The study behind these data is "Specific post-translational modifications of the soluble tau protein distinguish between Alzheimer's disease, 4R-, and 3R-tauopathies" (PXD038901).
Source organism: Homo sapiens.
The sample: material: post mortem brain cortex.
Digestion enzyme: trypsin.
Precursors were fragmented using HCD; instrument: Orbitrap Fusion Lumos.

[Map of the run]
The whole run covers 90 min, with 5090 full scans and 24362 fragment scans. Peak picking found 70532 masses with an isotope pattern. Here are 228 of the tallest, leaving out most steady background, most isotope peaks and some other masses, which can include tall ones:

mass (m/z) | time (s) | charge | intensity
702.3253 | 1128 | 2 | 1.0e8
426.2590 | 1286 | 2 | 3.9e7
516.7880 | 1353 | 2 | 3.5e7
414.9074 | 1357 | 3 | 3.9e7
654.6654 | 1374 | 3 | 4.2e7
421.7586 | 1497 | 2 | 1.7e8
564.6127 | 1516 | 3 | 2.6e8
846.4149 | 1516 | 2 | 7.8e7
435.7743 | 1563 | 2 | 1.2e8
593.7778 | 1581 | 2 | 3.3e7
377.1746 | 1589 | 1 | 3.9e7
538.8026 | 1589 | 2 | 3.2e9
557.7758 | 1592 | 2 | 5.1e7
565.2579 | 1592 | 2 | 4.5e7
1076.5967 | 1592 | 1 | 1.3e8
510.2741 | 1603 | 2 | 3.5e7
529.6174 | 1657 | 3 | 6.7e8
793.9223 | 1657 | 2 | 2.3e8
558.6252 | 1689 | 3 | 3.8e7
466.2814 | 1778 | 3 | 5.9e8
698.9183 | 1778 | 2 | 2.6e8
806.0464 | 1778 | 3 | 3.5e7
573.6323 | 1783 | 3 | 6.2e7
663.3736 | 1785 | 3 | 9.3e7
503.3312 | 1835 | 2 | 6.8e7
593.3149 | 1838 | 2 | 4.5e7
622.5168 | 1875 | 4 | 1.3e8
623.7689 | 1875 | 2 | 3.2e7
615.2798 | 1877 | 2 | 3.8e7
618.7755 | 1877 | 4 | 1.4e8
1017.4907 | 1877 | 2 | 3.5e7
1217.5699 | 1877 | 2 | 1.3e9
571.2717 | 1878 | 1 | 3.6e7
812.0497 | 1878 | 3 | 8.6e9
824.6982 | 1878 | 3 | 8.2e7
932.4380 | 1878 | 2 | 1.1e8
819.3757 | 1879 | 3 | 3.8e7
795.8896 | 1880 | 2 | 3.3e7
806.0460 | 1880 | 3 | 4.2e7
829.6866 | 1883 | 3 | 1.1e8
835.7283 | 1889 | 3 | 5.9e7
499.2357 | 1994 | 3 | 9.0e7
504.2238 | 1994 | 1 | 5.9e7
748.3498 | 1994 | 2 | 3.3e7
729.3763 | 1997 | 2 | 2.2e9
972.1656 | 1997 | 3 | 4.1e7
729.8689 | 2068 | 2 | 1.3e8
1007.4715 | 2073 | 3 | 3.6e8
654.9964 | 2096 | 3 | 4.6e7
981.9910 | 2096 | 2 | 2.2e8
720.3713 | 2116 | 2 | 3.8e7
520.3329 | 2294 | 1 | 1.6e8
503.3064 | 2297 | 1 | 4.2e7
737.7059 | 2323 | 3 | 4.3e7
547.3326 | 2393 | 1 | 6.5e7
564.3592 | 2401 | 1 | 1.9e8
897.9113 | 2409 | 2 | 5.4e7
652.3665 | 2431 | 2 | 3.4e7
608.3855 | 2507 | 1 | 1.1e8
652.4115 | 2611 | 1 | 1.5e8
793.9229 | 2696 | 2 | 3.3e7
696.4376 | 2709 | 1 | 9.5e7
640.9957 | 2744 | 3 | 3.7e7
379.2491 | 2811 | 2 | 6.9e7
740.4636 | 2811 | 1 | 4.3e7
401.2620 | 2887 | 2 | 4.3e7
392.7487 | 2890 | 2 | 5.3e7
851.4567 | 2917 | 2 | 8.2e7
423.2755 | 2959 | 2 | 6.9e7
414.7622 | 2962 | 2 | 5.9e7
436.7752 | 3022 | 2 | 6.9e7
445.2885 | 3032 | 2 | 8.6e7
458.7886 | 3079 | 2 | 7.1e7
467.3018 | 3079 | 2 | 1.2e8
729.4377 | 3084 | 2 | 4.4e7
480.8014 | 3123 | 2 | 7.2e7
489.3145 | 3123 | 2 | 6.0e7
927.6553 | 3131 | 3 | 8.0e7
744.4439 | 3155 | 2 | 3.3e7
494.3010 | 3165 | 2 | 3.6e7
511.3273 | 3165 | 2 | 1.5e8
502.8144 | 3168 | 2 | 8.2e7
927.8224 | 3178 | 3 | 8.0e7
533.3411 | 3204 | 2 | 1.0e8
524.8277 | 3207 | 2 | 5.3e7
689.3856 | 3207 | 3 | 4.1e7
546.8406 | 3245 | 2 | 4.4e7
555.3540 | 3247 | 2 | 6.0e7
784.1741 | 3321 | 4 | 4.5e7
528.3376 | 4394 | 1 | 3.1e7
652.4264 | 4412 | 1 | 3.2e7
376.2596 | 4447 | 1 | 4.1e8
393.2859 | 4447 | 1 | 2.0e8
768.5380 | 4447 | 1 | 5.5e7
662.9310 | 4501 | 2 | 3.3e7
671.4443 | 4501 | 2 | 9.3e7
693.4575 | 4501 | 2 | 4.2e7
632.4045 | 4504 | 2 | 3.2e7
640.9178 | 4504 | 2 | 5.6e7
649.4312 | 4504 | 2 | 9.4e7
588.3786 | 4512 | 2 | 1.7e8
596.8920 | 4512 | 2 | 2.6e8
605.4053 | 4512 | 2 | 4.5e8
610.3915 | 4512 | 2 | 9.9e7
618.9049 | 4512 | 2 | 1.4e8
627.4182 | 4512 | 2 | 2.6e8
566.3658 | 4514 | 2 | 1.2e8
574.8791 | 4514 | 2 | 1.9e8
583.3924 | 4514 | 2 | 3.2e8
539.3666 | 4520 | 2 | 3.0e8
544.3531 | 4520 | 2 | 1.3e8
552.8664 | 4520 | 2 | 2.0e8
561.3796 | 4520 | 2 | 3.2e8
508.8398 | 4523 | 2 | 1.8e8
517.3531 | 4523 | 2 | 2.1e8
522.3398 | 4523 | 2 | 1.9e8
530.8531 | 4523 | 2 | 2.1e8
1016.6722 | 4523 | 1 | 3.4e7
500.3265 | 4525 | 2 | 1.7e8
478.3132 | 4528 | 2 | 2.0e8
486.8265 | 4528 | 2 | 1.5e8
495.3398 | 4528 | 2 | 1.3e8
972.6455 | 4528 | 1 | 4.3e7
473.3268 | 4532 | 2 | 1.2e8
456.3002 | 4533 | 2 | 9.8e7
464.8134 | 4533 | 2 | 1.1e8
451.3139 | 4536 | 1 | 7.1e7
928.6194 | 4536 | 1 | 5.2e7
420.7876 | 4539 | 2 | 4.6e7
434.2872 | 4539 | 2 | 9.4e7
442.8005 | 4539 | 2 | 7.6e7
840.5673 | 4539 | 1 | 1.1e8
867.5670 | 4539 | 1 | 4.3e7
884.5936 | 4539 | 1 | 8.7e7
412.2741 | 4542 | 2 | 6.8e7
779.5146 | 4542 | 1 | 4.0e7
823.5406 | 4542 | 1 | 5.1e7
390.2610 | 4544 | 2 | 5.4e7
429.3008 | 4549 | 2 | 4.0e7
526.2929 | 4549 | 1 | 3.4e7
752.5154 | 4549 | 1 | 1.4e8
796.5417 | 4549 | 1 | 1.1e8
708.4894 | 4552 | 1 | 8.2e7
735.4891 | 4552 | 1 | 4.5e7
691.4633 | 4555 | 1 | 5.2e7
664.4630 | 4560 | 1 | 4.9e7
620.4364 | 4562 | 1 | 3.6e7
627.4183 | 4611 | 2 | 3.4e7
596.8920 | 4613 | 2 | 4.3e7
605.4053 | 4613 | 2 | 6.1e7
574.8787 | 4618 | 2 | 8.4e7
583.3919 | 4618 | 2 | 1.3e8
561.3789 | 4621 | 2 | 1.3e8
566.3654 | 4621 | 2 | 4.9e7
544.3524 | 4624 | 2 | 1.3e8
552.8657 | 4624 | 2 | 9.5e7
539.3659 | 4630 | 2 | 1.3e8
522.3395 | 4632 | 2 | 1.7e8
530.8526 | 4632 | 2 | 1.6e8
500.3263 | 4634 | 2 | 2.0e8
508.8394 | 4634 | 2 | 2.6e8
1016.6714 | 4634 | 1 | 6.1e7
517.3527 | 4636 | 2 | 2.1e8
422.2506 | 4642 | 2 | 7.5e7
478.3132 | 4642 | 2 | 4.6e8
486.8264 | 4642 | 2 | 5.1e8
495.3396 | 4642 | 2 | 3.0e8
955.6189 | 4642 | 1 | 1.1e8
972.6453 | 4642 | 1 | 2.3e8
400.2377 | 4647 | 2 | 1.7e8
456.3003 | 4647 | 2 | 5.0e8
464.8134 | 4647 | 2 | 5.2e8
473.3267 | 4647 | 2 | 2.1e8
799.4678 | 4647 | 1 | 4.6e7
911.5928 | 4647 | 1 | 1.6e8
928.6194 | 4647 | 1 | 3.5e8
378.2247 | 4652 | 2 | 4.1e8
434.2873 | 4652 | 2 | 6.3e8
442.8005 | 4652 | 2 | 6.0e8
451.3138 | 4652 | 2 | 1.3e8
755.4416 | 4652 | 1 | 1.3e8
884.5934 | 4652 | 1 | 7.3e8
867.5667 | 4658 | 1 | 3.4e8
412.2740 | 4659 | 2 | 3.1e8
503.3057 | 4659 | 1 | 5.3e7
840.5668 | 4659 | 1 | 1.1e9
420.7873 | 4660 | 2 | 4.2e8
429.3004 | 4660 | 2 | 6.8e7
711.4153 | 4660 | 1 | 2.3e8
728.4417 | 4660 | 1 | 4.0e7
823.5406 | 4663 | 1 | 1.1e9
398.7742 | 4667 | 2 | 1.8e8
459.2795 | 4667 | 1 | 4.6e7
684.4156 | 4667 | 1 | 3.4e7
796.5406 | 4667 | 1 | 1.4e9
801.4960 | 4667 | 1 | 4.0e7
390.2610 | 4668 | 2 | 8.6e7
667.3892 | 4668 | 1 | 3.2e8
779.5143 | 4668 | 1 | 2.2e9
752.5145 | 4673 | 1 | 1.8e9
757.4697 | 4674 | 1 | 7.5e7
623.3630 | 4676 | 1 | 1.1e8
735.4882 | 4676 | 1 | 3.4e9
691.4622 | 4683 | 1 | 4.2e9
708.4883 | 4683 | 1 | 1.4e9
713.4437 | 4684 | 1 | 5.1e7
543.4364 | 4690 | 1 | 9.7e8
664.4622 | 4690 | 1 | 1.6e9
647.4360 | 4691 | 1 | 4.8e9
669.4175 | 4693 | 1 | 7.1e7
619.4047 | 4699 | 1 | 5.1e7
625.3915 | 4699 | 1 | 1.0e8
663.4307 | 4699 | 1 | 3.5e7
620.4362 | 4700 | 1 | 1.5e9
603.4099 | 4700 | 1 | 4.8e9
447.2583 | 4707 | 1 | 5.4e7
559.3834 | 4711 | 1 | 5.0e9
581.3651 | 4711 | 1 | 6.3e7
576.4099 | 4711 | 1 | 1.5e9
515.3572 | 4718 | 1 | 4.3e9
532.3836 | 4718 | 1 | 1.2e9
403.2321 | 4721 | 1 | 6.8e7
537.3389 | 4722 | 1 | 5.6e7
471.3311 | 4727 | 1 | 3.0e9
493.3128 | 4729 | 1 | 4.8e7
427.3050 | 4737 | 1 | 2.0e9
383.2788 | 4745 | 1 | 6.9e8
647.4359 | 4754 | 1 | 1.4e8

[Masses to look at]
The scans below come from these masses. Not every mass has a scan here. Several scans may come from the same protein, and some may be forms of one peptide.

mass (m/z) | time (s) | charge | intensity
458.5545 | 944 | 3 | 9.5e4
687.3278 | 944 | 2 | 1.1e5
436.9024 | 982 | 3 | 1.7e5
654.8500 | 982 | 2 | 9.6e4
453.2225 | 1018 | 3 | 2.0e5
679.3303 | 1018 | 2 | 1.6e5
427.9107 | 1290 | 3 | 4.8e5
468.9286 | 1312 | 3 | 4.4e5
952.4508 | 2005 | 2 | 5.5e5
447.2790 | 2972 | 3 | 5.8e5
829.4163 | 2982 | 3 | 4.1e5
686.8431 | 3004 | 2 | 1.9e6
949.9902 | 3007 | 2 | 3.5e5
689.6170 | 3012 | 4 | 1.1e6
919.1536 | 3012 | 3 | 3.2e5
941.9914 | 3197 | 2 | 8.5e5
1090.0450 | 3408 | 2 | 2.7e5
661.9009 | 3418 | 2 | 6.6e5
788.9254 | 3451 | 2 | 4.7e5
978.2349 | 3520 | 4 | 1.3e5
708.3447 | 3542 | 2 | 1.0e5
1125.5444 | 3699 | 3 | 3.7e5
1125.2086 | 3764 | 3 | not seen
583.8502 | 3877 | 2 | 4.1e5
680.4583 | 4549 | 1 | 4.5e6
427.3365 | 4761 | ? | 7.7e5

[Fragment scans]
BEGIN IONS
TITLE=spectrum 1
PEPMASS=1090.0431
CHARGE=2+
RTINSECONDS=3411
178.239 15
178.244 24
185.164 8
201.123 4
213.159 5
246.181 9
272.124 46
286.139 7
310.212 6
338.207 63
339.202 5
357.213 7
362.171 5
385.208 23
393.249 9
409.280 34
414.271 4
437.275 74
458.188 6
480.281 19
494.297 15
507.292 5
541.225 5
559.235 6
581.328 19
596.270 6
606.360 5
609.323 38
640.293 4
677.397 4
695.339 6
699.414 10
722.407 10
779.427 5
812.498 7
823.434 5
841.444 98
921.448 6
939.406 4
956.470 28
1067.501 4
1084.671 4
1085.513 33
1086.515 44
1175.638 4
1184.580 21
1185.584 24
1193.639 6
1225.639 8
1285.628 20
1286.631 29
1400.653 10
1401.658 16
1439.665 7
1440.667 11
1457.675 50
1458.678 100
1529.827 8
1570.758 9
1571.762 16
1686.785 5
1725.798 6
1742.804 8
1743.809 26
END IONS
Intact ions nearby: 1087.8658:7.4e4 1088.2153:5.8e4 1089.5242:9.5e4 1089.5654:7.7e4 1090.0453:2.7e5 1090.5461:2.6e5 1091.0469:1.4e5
Assigned peaks:
  185.164 int. LV-CO
  201.123 int. TV
  213.159 int. LV
  246.181 y2+
  272.124 int. VGD
  286.139 int. GDI
  310.212 a3+
  338.207 b3+
  362.171 int. PYT
  385.208 int. LVGD
  393.249 y3+
  409.280 a4+
  437.275 b4+
  480.281 y4+
  494.297 b5+
  581.328 y5+
  596.270 int. PYTSF
  609.323 b6+
  695.339 int. PYTSFV
  722.407 b7+
  779.427 b8+
  823.434 y7-H2O+
  841.444 y7+
  921.448 y17++
  956.470 y8+
  1067.501 y9-H2O+
  1085.513 y9+
  1086.515 y9+ 13C
  1184.580 y10+
  1185.584 y10+ 13C
  1285.628 y11+
  1286.631 y11+ 13C
  1400.653 y12+
  1401.658 y12+ 13C
  1439.665 y13-H2O+
  1440.667 y13-H2O+ 13C
  1457.675 y13+
  1570.758 y14+
  1571.762 y14+ 13C
  1742.804 y16+
Interpretation: (pyro)-QILVGDIGDTVEDPYTSFVK (prob. 99%)
Source protein: Cofilin-2 (CFL2, Q9Y281)

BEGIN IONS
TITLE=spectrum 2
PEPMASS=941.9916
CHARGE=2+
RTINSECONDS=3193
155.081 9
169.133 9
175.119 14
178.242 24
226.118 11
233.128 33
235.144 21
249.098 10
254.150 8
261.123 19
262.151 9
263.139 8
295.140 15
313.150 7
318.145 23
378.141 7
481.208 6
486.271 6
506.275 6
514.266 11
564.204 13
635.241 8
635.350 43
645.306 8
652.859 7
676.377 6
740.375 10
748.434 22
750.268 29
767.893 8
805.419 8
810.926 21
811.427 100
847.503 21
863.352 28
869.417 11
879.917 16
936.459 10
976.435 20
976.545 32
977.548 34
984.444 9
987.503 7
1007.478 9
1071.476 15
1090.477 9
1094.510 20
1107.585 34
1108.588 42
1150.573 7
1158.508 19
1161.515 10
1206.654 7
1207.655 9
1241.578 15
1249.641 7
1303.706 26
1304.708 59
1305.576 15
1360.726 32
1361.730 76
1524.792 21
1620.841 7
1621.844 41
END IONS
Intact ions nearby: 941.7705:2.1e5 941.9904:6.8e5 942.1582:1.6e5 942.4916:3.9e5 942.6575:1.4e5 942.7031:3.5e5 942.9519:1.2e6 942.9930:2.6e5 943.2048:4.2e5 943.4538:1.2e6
Assigned peaks:
  175.119 y1+
  235.144 a2+
  254.150 int. GPV
  262.151 y2+
  263.139 b2+
  318.145 int. PYG
  514.266 int. PYGPV
  635.350 y5+
  645.306 int. PYGPVM
  748.434 y6+
  810.926 y14++
  847.503 y7+
  976.545 y8+
  977.548 y8+ 13C
  1107.585 y9+
  1108.588 y9+ 13C
  1206.654 y10+
  1207.655 y10+ 13C
  1303.706 y11+
  1360.726 y12+
  1620.841 y14+
  1621.844 b14+
Interpretation: YVPYGPVMEVLPYLSR (prob. 99%)
Source protein: Proline dehydrogenase 1, mitochondrial (PRODH, O43272)

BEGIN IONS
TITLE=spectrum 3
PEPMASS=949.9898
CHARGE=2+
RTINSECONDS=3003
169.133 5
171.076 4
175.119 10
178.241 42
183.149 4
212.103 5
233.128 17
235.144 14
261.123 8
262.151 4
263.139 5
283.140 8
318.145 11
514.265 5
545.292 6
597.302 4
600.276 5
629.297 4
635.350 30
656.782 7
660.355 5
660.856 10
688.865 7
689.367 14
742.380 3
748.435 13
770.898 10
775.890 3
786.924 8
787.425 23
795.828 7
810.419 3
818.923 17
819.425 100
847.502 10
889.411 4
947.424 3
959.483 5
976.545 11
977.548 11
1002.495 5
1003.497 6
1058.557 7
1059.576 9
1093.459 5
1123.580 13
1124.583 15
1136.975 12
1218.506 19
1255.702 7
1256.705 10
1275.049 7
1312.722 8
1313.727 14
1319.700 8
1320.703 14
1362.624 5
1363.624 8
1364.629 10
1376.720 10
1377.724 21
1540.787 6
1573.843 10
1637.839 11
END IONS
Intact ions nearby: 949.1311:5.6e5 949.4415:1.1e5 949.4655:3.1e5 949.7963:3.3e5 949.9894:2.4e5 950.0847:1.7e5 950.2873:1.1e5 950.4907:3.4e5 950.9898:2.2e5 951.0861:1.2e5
Against scan 2, this peptide measures about 16.00 Da heavier. Shared peaks include that scan's b2+, y1+, y2+, y5+, y6+, y7+ and y8+. Shifted by that mass, divided by the ion's charge: that scan's b14+ to 1637.839, y9+ to 1123.580, y11+ to 1319.700, y12+ to 1376.720, y14++ to 818.923.
Assigned peaks:
  175.119 y1+
  235.144 a2+
  262.151 y2+
  263.139 b2+
  318.145 int. PYG
  514.265 int. PYGPV
  635.350 y5+
  660.355 y11++
  688.865 y12++
  748.435 y6+
  786.924 y14-CH4SO++
  818.923 y14++
  847.502 y7+
  976.545 y8+
  977.548 y8+ 13C
  1059.576 y9-CH4SO+
  1123.580 y9+
  1124.583 y9+ 13C
  1255.702 y11-CH4SO+
  1256.705 y11-CH4SO+ 13C
  1312.722 y12-CH4SO+
  1319.700 y11+
  1376.720 y12+
  1637.839 b14+
Interpretation: YVPYGPVM(ox)EVLPYLSR (prob. 99%)
Source protein: Proline dehydrogenase 1, mitochondrial (PRODH, O43272)

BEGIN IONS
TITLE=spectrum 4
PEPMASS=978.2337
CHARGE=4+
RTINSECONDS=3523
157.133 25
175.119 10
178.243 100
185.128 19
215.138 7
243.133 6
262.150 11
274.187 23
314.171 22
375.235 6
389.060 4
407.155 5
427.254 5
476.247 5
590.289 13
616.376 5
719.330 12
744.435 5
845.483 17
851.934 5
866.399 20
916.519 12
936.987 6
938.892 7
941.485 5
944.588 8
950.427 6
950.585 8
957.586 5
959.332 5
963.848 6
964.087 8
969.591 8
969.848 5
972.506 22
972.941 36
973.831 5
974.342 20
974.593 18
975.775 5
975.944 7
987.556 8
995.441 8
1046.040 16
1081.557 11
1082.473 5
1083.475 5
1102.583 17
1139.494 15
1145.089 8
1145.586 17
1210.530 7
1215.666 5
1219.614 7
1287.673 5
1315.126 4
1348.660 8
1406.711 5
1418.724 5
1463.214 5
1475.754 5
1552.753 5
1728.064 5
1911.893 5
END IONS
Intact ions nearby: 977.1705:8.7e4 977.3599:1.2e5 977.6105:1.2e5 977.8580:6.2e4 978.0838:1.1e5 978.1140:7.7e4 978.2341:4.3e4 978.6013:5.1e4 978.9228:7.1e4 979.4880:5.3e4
Assigned peaks:
  157.133 a2+
  175.119 y1+
  185.128 b2+
  274.187 y2+
  314.171 b3+
  427.254 b4+
  476.247 y4+
  590.289 y5+
  719.330 y6+
  866.399 y7+
  972.506 b26+++
  995.441 y8+
  1082.473 y9+
  1083.475 y9+ 13C
  1102.583 b10-H2O+
  1139.494 y10+
  1210.530 y11+
Interpretation: ALEIFAYALQYFKEQALKELSDQAGSEFENSDVR (prob. 90%)
Source protein: Heat shock 70 kDa protein 12A (HSPA12A, O43301)

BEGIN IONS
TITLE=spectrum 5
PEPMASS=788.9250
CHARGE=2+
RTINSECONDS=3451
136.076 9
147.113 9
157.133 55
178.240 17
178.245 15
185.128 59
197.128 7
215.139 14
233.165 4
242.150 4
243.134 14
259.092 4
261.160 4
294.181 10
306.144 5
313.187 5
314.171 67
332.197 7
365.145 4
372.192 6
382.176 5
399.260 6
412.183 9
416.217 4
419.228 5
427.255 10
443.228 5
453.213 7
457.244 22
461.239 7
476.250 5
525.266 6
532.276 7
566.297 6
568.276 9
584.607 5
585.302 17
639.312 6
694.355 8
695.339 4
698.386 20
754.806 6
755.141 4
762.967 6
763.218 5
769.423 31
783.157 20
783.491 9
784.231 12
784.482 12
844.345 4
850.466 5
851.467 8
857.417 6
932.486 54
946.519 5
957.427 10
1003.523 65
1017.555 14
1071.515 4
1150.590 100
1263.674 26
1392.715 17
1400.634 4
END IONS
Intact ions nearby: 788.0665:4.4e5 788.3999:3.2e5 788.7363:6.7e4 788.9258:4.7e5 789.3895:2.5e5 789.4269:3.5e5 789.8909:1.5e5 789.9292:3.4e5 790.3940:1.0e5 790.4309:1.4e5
Against scan 4, this peptide measures about 2333.07 Da lighter. Recurring here: scan 4's b2+, b3+ and b4+.
Assigned peaks:
  136.076 Y immonium
  147.113 y1+
  157.133 a2+
  185.128 b2+
  215.139 int. LE-CO
  233.165 int. IF-CO
  242.150 int. LQ
  243.134 int. LE
  261.160 int. IF
  294.181 y2+
  306.144 int. AYA
  313.187 int. ALQ
  314.171 b3+
  332.197 int. IFA
  382.176 int. FAY
  399.260 a4+
  419.228 int. AYAL
  427.255 b4+
  453.213 int. FAYA
  457.244 y3+
  461.239 int. EIFA
  476.250 int. YALQ
  568.276 y4-NH3+
  585.302 y4+
  698.386 y5+
  769.423 y6+
  932.486 y7+
  1003.523 y8+
  1150.590 y9+
  1263.674 y10+
  1392.715 y11+
Interpretation: ALEIFAYALQYFK (prob. 99%)
Source protein: Heat shock 70 kDa protein 12A (HSPA12A, O43301)

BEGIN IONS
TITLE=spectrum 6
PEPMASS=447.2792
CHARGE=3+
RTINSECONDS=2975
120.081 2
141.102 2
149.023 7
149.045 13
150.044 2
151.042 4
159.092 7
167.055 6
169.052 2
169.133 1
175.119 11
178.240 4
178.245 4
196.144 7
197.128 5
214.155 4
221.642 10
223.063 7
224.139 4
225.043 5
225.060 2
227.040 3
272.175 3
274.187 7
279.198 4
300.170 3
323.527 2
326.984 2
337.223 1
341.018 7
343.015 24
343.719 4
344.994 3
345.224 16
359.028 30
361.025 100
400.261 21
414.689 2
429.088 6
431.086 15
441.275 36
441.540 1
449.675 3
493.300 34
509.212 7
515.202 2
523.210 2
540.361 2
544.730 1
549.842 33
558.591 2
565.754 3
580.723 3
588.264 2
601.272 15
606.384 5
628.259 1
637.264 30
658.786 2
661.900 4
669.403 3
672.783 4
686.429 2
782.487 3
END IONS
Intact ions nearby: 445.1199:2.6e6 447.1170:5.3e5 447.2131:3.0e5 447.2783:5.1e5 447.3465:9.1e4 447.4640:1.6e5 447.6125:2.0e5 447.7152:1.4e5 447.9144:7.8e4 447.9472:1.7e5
Assigned peaks:
  159.092 W immonium
  175.119 y1+
  214.155 a2+
  224.139 b2-H2O+
  279.198 y4++
  337.223 b3-H2O+
  343.719 y5++
  400.261 y6++
  441.275 parent-H2O+++
  493.300 y7++
  540.361 y4-NH3+
  549.842 y8++
  606.384 y9++
  669.403 y5-NH3+
  686.429 y5+
  782.487 y6-NH3+
Interpretation: QLLWLELLRR (prob. 99%)
Source protein: Proline dehydrogenase 1, mitochondrial (PRODH, O43272)

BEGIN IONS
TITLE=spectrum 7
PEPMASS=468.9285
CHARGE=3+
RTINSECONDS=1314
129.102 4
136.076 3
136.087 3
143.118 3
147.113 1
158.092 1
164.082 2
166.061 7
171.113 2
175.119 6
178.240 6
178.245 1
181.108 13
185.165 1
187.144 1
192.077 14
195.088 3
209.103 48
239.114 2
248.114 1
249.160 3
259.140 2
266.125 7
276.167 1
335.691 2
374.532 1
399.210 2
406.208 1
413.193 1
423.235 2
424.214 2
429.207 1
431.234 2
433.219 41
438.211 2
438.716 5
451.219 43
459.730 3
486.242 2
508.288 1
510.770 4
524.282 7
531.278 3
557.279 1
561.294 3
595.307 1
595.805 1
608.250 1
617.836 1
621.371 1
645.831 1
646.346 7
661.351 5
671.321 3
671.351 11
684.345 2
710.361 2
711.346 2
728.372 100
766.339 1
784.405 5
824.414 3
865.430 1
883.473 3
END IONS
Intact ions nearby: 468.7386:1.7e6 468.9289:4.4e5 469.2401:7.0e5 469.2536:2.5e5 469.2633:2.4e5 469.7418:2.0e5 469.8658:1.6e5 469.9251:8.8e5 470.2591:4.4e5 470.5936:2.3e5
Assigned peaks:
  143.118 a2+
  158.092 y1-NH3+
  171.113 b2+
  175.119 y1+
  374.532 y10+++
  399.210 y3+
  431.234 y12+++
  486.242 y4+
  510.770 y9++
  557.279 y5+
  561.294 y10++
  617.836 y11++
  621.371 b6+
  646.346 y12++
  671.321 y6+
  784.405 y7+
  883.473 y8+
Interpretation: LGITHVLNASHSR (prob. 90%)
Source protein: Dual specificity protein phosphatase 26 (DUSP26, Q9BV47)
Apparently also in the isolation window: AHGFTFTR, 2+, precursor 468.74. Ions: b2+ 209.103, b3+ 266.125, y2+ 276.167, b4+ 413.193, y3+ 423.235, y4+ 524.282, y5+ 671.351, y6+ 728.372, y7+ 865.430

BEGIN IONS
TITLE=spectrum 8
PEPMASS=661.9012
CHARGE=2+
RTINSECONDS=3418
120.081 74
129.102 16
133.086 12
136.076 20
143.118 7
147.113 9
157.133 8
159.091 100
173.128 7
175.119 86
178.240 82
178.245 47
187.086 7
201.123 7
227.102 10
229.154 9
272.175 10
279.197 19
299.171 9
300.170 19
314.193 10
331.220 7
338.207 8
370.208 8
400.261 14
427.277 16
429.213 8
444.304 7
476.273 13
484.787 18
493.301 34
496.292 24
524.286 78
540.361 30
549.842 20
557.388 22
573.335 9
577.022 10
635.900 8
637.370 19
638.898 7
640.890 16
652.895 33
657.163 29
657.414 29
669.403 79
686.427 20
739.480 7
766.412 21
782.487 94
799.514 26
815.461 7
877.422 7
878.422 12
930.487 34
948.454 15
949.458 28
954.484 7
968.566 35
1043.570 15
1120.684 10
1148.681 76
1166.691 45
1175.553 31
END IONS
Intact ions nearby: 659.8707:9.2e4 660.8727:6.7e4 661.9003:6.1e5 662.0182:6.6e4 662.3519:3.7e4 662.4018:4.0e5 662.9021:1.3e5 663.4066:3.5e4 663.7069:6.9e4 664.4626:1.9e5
Compared with scan 6, the neutral mass is about 17.03 Da lighter. Recurring here: that scan's y1+, y5+, y6++, y7++ and y8++.
Assigned peaks:
  159.091 W immonium
  175.119 y1+
  272.175 int. LW-CO
  300.170 int. LW
  314.193 y2-NH3+
  331.220 y2+
  338.207 b3+
  400.261 y6++
  427.277 y3-NH3+
  429.213 int. WLE
  444.304 y3+
  484.787 y7-NH3++
  493.301 y7++
  496.292 a4+
  524.286 b4+
  540.361 y4-NH3+
  549.842 y8++
  557.388 y4+
  637.370 b5+
  652.895 parent-H2O++
  669.403 y5-NH3+
  686.427 y5+
  766.412 b6+
  782.487 y6-NH3+
  799.514 y6+
  968.566 y7-NH3+
  1120.684 a9+
  1148.681 b9+
Interpretation: (pyro)-QLLWLELLRR (prob. 99%)
Source protein: Proline dehydrogenase 1, mitochondrial (PRODH, O43272)

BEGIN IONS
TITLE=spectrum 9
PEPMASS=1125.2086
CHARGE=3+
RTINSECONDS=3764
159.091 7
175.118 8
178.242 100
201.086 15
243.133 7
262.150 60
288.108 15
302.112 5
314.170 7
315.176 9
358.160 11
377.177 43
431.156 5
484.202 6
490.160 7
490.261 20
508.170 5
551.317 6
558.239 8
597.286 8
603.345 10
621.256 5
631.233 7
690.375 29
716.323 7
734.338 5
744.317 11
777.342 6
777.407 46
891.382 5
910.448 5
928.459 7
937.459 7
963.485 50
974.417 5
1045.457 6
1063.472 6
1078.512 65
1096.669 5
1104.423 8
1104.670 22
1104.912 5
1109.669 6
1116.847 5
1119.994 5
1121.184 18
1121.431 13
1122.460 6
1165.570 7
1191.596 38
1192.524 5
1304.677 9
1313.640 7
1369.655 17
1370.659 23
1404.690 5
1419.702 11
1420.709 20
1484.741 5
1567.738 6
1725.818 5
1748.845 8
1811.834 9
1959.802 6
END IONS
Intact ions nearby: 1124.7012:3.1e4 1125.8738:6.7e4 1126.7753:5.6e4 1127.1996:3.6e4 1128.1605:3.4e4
Assigned peaks:
  159.091 W immonium
  175.118 y1+
  201.086 b2+
  243.133 int. EI
  262.150 y2+
  302.112 int. DW
  314.170 b3+
  358.160 int. IED
  377.177 y3+
  431.156 int. EDW
  490.261 y4+
  558.239 b5+
  603.345 y5+
  690.375 y6+
  716.323 a6+
  744.317 b6+
  777.407 y7+
  891.382 b7+
  963.485 y8+
  974.417 b8-H2O+
  1045.457 b9-H2O+
  1063.472 b9+
  1078.512 y9+
  1191.596 y10+
  1304.677 y11+
  1419.702 y12+
  1811.834 y16+
Interpretation: AEIEDWFTAETLGVSGTM(ox)DLLDWSSLIDSR (prob. 90%)
Source protein: Proline dehydrogenase 1, mitochondrial (PRODH, O43272)

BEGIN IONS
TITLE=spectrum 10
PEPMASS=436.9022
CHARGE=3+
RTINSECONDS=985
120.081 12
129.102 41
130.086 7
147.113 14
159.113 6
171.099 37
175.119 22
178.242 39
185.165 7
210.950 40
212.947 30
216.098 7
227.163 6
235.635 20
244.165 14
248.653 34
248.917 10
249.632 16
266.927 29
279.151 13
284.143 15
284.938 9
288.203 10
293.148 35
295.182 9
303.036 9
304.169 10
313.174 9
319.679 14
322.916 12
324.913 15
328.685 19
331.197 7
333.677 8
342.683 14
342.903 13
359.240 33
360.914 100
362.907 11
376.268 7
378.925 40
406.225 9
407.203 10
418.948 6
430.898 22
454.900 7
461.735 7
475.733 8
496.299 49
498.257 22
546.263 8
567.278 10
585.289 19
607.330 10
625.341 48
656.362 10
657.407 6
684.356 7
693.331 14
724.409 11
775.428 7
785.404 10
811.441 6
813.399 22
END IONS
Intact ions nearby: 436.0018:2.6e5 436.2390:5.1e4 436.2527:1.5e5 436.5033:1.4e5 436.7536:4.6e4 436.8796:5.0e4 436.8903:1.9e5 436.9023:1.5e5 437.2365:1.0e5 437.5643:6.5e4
Assigned peaks:
  120.081 F immonium
  175.119 y1+
  248.653 y4++
  249.632 b4++
  284.143 b5-H2O++
  288.203 y2+
  293.148 b5++
  304.169 y5-H2O++
  313.174 y5++
  333.677 b6-H2O++
  342.683 b6++
  359.240 y3+
  406.225 y7++
  407.203 b7++
  430.898 parent-H2O+++
  475.733 b8++
  496.299 y4+
  498.257 b4+
  567.278 b5-H2O+
  585.289 b5+
  607.330 y5-H2O+
  625.341 y5+
  656.362 a6+
  684.356 b6+
  724.409 y6+
  785.404 a7+
  811.441 y7+
  813.399 b7+
Interpretation: FRGHSVEHALR (prob. 99%)
Source protein: Heat shock 70 kDa protein 12A (HSPA12A, O43301)

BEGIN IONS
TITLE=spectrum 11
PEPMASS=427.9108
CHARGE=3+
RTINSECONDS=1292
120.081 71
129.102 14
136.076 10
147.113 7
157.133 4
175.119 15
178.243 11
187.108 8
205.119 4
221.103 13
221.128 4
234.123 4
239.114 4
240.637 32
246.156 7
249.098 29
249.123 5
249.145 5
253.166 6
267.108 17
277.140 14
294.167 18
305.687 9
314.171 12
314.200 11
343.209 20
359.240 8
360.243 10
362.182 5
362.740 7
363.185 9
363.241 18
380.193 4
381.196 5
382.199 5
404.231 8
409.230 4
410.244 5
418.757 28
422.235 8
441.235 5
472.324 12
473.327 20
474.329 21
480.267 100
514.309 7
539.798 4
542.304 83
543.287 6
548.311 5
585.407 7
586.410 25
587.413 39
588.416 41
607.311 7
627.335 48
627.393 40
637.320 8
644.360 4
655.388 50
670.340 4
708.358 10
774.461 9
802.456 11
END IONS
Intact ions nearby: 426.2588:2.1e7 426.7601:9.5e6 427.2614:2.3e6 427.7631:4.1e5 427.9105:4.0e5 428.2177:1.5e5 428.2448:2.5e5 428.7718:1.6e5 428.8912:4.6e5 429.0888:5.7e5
Assigned peaks:
  120.081 F immonium
  187.108 y2+
  240.637 y4++
  253.166 b2-NH3+
  294.167 int. HR
  314.171 y5++
  343.209 y3+
  422.235 parent-NH3+++
  441.235 int. FHR
  480.267 y4+
  514.309 a5+
  539.798 b9-NH3++
  542.304 b5+
  548.311 b9++
  627.335 y5+
  627.393 a6+
  655.388 b6+
  774.461 a7+
  802.456 b7+
Interpretation: LRTGNLFHRPA (prob. 99%)
Source protein: Proline dehydrogenase 1, mitochondrial (PRODH, O43272)

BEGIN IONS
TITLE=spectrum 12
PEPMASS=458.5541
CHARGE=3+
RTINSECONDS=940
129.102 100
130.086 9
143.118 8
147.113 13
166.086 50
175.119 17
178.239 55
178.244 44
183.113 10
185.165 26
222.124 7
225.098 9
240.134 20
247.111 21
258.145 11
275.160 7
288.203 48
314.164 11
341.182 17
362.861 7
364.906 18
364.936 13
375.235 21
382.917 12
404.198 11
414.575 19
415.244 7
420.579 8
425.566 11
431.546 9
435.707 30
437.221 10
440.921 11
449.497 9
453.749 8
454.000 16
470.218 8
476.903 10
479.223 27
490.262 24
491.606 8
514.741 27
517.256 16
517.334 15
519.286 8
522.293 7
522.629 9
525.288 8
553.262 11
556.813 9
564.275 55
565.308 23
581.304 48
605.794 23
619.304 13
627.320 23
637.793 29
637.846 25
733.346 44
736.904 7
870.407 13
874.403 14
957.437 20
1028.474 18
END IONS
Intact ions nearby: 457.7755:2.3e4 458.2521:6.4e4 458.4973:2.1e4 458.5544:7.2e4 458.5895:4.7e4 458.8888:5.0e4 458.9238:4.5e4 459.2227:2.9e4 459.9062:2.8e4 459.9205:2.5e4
Assigned peaks:
  175.119 y1+
  183.113 b2-CH4SO+
  240.134 int. VAS-H2O
  247.111 b2+
  258.145 int. VAS
  375.235 y3+
  435.707 y7++
  437.221 parent-CH4SO+++
  470.218 y8-H2O++
  479.223 y8++
  490.262 y4+
  514.741 y9++
  564.275 y10++
  605.794 y11-CH4SO++
  619.304 y5+
  637.793 y11++
  733.346 y6+
  870.407 y7+
  957.437 y8+
  1028.474 y9+
Interpretation: VM(ox)VASHNEDTVR (prob. 99%)
Source protein: Proline dehydrogenase 1, mitochondrial (PRODH, O43272)

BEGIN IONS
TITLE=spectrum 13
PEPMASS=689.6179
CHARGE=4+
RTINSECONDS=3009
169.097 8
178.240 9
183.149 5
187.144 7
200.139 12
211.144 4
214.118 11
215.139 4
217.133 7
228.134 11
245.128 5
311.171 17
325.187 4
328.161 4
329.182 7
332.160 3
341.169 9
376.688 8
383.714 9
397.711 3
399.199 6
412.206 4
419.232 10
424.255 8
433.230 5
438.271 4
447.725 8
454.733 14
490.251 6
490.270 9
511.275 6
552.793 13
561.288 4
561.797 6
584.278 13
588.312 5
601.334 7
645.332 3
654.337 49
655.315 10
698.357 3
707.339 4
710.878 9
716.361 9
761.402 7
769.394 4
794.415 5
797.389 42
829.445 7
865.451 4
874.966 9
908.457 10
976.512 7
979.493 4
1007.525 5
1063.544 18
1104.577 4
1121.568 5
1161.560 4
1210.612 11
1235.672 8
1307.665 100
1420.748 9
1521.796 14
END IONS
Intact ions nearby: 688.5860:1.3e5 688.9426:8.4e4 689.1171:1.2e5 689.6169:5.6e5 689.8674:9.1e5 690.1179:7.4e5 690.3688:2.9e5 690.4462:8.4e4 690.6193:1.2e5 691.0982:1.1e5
Assigned peaks:
  169.097 int. AP
  183.149 int. PL-CO
  187.144 int. IT-CO
  200.139 int. LN-CO
  211.144 int. PL
  214.118 b3+
  215.139 int. IT
  217.133 int. PF-CO
  228.134 int. LN
  245.128 int. PF
  311.171 b4+
  325.187 int. NPL
  329.182 int. NIT
  332.160 int. PFS
  399.199 b8++
  438.271 y3+
  447.725 b9++
  561.288 b11++
  584.278 int. PDRTN
  601.334 y4+
  645.332 y10-H2O++
  654.337 y10++
  698.357 y5-H2O+
  707.339 int. PFSFID
  710.878 y11++
  716.361 y5+
  761.402 y12++
  769.394 a8+
  797.389 b8+
  829.445 y6+
  874.966 y14++
  976.512 y7+
  1007.525 b10+
  1063.544 y8+
  1121.568 b11+
  1210.612 y9+
  1307.665 y10+
  1420.748 y11+
  1521.796 y12+
Interpretation: AAAPDRTNPLNITLPFSFIDYYKK (prob. 99%)
Source protein: Heat shock 70 kDa protein 12A (HSPA12A, O43301)

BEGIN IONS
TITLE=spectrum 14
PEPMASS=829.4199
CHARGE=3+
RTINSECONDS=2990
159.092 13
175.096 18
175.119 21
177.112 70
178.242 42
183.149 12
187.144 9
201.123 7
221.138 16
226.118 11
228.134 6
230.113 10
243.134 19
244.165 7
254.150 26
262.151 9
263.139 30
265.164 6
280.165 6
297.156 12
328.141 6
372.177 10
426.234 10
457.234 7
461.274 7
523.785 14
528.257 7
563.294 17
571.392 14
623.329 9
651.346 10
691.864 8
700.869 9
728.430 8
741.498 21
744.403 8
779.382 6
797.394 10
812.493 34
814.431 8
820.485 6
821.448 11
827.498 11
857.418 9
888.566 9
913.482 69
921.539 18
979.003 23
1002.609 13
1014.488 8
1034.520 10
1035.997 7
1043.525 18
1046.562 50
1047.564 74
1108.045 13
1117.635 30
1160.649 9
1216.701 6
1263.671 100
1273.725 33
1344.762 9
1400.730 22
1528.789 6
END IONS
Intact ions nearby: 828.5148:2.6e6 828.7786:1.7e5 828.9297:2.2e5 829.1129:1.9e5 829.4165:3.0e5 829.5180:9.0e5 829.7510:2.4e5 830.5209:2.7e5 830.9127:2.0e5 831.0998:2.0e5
Assigned peaks:
  175.119 y1+
  244.165 a3+
  254.150 b3-H2O+
  372.177 int. LEE
  426.234 int. PTVQ
  563.294 int. PTVQH
  623.329 y10-H2O++
  691.864 y11-H2O++
  700.869 y11++
  814.431 y13++
  913.482 y15++
  979.003 y16++
  1034.520 y17-H2O++
  1043.525 y17++
  1108.045 y18++
  1263.671 y10+
  1400.730 y11+
  1528.789 y12+
Interpretation: GTLEEMPTVQHPFLNVFELER (prob. 90%)
Source protein: Dual specificity protein phosphatase 26 (DUSP26, Q9BV47)
Apparently also in the isolation window: TGVKGLTAVSNNAGVDNFGLGLLLR, 3+, precursor 829.46. Ions: y5+ 571.392, b8+ 728.430, y7+ 741.498, b9+ 827.498, y8+ 888.566, y9+ 1002.609, y10+ 1117.635, y11+ 1216.701, y12+ 1273.725, y13+ 1344.762

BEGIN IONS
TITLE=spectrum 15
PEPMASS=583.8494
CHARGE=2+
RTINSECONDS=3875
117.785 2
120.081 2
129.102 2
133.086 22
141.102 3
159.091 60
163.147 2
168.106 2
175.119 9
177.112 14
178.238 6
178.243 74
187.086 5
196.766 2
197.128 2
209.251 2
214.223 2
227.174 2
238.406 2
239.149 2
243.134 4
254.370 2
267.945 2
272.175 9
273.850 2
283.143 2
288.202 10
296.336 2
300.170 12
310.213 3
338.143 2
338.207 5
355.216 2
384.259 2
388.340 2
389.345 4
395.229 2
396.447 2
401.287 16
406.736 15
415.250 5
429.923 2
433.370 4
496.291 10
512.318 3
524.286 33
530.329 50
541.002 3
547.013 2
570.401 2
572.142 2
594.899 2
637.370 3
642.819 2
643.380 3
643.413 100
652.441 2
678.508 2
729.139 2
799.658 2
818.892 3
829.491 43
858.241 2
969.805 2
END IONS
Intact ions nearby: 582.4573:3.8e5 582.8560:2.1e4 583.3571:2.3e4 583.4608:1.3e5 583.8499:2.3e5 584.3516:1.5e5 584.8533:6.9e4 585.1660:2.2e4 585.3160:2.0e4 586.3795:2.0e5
Relative to scan 8, the neutral mass is about 156.10 Da lighter. The peaks in common include scan 8's b3+, b4+, b5+ and y1+. Moved by the same mass, divided by the ion's charge: scan 8's y3+ to 288.202 (y2+ here), y4+ to 401.287 (y3+ here), y5+ to 530.329 (y4+ here), y6+ to 643.413 (y5+ here), y7++ to 415.250 (y6++ here).
Assigned peaks:
  159.091 W immonium
  175.119 y1+
  197.128 a2+
  227.174 int. LL
  243.134 int. LE
  272.175 int. LW-CO
  288.202 y2+
  300.170 int. LW
  310.213 a3+
  338.207 b3+
  384.259 y3-NH3+
  401.287 y3+
  406.736 y6-NH3++
  415.250 y6++
  496.291 a4+
  512.318 y4-H2O+
  524.286 b4+
  530.329 y4+
  637.370 b5+
  643.413 y5+
  829.491 y6+
Interpretation: (pyro)-QLLWLELLR (prob. 99%)
Source protein: Proline dehydrogenase 1, mitochondrial (PRODH, O43272)

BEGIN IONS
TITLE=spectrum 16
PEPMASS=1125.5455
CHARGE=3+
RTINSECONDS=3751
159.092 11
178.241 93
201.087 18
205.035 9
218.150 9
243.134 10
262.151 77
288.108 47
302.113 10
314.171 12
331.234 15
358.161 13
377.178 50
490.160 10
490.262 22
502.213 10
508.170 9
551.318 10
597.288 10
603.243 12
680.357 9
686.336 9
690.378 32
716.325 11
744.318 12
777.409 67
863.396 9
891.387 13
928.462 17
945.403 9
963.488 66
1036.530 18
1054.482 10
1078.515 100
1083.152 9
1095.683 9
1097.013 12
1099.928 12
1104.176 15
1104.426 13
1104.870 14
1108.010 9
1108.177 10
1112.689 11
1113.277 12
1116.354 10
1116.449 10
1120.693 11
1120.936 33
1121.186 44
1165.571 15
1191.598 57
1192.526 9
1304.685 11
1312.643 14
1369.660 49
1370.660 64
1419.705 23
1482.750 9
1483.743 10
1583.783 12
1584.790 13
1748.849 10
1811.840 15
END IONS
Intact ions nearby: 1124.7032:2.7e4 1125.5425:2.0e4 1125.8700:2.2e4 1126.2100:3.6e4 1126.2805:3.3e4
Assigned peaks:
  159.092 W immonium
  201.087 b2+
  243.134 int. EI
  262.151 y2+
  302.113 int. DW
  314.171 b3+
  358.161 int. IED
  377.178 y3+
  490.262 y4+
  690.378 y6+
  716.325 a6+
  744.318 b6+
  777.409 y7+
  863.396 a7+
  891.387 b7+
  963.488 y8+
  1078.515 y9+
  1191.598 y10+
  1304.685 y11+
  1419.705 y12+
  1811.840 y16+
Interpretation: AEIEDWFTAETLGVSGTM(ox)DLLDWSSLIDSR isolated at M+1 (prob. 90%)
Source protein: Proline dehydrogenase 1, mitochondrial (PRODH, O43272)

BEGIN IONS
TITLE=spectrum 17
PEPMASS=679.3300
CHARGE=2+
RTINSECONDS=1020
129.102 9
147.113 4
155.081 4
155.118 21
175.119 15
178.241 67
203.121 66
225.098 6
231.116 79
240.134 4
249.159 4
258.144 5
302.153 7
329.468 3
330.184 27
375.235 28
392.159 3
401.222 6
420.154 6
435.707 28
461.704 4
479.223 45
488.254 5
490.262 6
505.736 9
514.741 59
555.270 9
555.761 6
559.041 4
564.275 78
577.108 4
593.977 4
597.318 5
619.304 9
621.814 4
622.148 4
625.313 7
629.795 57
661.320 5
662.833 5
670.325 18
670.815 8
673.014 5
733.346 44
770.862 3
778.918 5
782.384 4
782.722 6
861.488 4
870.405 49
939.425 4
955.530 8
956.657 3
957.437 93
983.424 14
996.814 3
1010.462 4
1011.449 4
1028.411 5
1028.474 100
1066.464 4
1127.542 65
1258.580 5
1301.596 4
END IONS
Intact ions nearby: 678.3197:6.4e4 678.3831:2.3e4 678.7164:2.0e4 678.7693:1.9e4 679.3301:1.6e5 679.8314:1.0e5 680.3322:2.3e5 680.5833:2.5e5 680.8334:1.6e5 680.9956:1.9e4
Relative to scan 12, this peptide measures about 16.00 Da lighter. Shared peaks include scan 12's y6+, y7+, y7++, y8+, y8++, y9+, y9++ and y10++. Moved by the same mass, divided by the ion's charge: that scan's b2+ to 231.116, y11++ to 629.795.
Assigned peaks:
  175.119 y1+
  203.121 a2+
  225.098 int. SH
  231.116 b2+
  240.134 int. VAS-H2O
  258.144 int. VAS
  302.153 int. MVA
  330.184 b3+
  375.235 y3+
  401.222 b4+
  435.707 y7++
  479.223 y8++
  488.254 b5+
  490.262 y4+
  505.736 y9-H2O++
  514.741 y9++
  555.270 y10-H2O++
  555.761 y10-NH3++
  564.275 y10++
  597.318 a6+
  619.304 y5+
  625.313 b6+
  629.795 y11++
  670.325 parent-H2O++
  670.815 parent-NH3++
  733.346 y6+
  870.405 y7+
  939.425 y8-H2O+
  957.437 y8+
  983.424 b9+
  1010.462 y9-H2O+
  1011.449 y9-NH3+
  1028.474 y9+
  1066.464 b10-H2O+
  1127.542 y10+
  1258.580 y11+
Interpretation: VMVASHNEDTVR (prob. 99%)
Source protein: Proline dehydrogenase 1, mitochondrial (PRODH, O43272)

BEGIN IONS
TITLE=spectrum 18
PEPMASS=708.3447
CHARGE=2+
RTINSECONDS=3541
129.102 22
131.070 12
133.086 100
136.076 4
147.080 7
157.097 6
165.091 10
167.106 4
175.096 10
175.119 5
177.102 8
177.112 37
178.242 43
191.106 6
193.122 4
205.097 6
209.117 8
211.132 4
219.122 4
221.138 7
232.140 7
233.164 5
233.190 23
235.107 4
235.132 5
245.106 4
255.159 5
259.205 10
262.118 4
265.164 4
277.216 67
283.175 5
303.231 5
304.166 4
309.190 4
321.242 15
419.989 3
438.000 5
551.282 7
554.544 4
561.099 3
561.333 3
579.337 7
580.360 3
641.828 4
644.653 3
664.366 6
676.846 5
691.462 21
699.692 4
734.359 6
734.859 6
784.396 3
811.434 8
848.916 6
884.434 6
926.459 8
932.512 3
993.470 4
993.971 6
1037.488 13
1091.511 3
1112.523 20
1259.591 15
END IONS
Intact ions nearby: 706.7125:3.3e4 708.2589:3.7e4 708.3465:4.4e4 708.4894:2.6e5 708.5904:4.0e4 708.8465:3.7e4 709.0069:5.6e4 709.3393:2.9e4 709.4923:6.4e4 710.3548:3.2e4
Assigned peaks:
  129.102 a1+
  157.097 b1+
  304.166 b2+
  551.282 y4+
  664.366 y5+
  811.434 y6+
  926.459 y7+
  1037.488 y8-H2O+
  1112.523 y9+
  1259.591 y10+
Interpretation: (carb)-IFGEDFIEQFK (prob. 90%)
Source protein: Heat shock 70 kDa protein 12A (HSPA12A, O43301)

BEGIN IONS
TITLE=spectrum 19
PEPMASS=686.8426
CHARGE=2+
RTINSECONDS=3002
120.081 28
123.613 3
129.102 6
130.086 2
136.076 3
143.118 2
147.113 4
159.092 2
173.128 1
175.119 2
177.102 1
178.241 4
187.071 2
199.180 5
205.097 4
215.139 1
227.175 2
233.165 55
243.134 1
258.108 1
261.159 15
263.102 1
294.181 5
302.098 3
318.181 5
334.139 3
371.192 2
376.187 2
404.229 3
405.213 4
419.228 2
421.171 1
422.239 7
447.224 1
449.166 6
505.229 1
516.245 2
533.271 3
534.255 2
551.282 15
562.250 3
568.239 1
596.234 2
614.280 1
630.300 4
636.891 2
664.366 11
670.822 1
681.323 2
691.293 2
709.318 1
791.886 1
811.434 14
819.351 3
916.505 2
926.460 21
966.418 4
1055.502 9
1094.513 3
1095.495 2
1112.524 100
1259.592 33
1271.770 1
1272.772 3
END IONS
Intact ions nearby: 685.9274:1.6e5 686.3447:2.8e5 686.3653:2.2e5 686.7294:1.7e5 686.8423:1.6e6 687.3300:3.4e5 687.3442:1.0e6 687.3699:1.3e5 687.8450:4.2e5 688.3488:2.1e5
Relative to scan 18, this peptide measures about 43.00 Da lighter. Recurring here: that scan's y4+, y5+, y6+, y7+, y9+ and y10+. Shifted by that mass: that scan's b2+ to 261.159.
Assigned peaks:
  120.081 F immonium
  129.102 y1-H2O+
  130.086 y1-NH3+
  147.113 y1+
  177.102 int. FG-CO
  187.071 int. GE
  205.097 int. FG
  215.139 int. IE-CO
  233.165 a2+
  243.134 int. IE
  258.108 int. EQ
  261.159 b2+
  263.102 int. DF
  294.181 y2+
  302.098 int. GED
  318.181 b3+
  334.139 int. FGE
  371.192 int. IEQ
  376.187 int. DFI
  404.229 y3-H2O+
  405.213 y3-NH3+
  419.228 a4+
  422.239 y3+
  447.224 b4+
  449.166 int. FGED
  505.229 int. EDFI
  533.271 y4-H2O+
  534.255 y4-NH3+
  551.282 y4+
  562.250 b5+
  630.300 y10++
  664.366 y5+
  681.323 a6+
  709.318 b6+
  811.434 y6+
  926.460 y7+
  1055.502 y8+
  1094.513 y9-H2O+
  1095.495 y9-NH3+
  1112.524 y9+
  1259.592 y10+
Interpretation: IFGEDFIEQFK (prob. 99%)
Source protein: Heat shock 70 kDa protein 12A (HSPA12A, O43301)

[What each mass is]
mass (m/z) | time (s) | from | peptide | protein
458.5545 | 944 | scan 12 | VM(ox)VASHNEDTVR | PRODH
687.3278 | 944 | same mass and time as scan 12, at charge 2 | VM(ox)VASHNEDTVR | PRODH
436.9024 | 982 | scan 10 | FRGHSVEHALR | HSPA12A
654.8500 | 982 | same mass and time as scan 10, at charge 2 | FRGHSVEHALR | HSPA12A
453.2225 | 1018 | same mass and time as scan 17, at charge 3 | VMVASHNEDTVR | PRODH
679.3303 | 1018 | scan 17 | VMVASHNEDTVR | PRODH
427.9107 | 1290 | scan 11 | LRTGNLFHRPA | PRODH
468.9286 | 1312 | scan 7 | LGITHVLNASHSR | DUSP26
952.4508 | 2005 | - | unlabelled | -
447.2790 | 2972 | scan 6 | QLLWLELLRR | PRODH
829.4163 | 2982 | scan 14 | GTLEEMPTVQHPFLNVFELER | DUSP26
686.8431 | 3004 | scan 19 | IFGEDFIEQFK | HSPA12A
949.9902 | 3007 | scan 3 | YVPYGPVM(ox)EVLPYLSR | PRODH
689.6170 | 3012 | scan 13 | AAAPDRTNPLNITLPFSFIDYYKK | HSPA12A
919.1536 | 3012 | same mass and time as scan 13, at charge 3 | AAAPDRTNPLNITLPFSFIDYYKK | HSPA12A
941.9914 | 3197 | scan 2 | YVPYGPVMEVLPYLSR | PRODH
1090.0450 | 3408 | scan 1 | (pyro)-QILVGDIGDTVEDPYTSFVK | CFL2
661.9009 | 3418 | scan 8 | (pyro)-QLLWLELLRR | PRODH
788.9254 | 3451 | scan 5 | ALEIFAYALQYFK | HSPA12A
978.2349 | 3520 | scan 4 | ALEIFAYALQYFKEQALKELSDQAGSEFENSDVR | HSPA12A
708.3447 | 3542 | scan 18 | (carb)-IFGEDFIEQFK | HSPA12A
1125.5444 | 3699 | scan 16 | AEIEDWFTAETLGVSGTM(ox)DLLDWSSLIDSR isolated at M+1 | PRODH
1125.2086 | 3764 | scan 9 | AEIEDWFTAETLGVSGTM(ox)DLLDWSSLIDSR | PRODH
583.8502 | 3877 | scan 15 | (pyro)-QLLWLELLR | PRODH
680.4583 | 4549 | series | likely an ethoxylated polymer, one of a series 44.026 Da apart in neutral mass | -
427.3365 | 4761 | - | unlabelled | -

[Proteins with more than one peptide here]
- Scans 2, 3, 6, 8, 9, 11, 12, 15, 16 and 17: 6 peptides of Proline dehydrogenase 1, mitochondrial (PRODH, O43272). These scans cover residues 295-324, 493-504, 548-563 and 580-600 of its 600 residues.
- Scans 4, 5, 10, 13, 18 and 19: 5 peptides of Heat shock 70 kDa protein 12A (HSPA12A, O43301). These scans cover residues 165-198, 362-372 and 392-426 of its 675 residues.
- Scans 7 and 14: 2 peptides of Dual specificity protein phosphatase 26 (DUSP26, Q9BV47). These scans cover residues 30-50 and 86-98 of its 211 residues.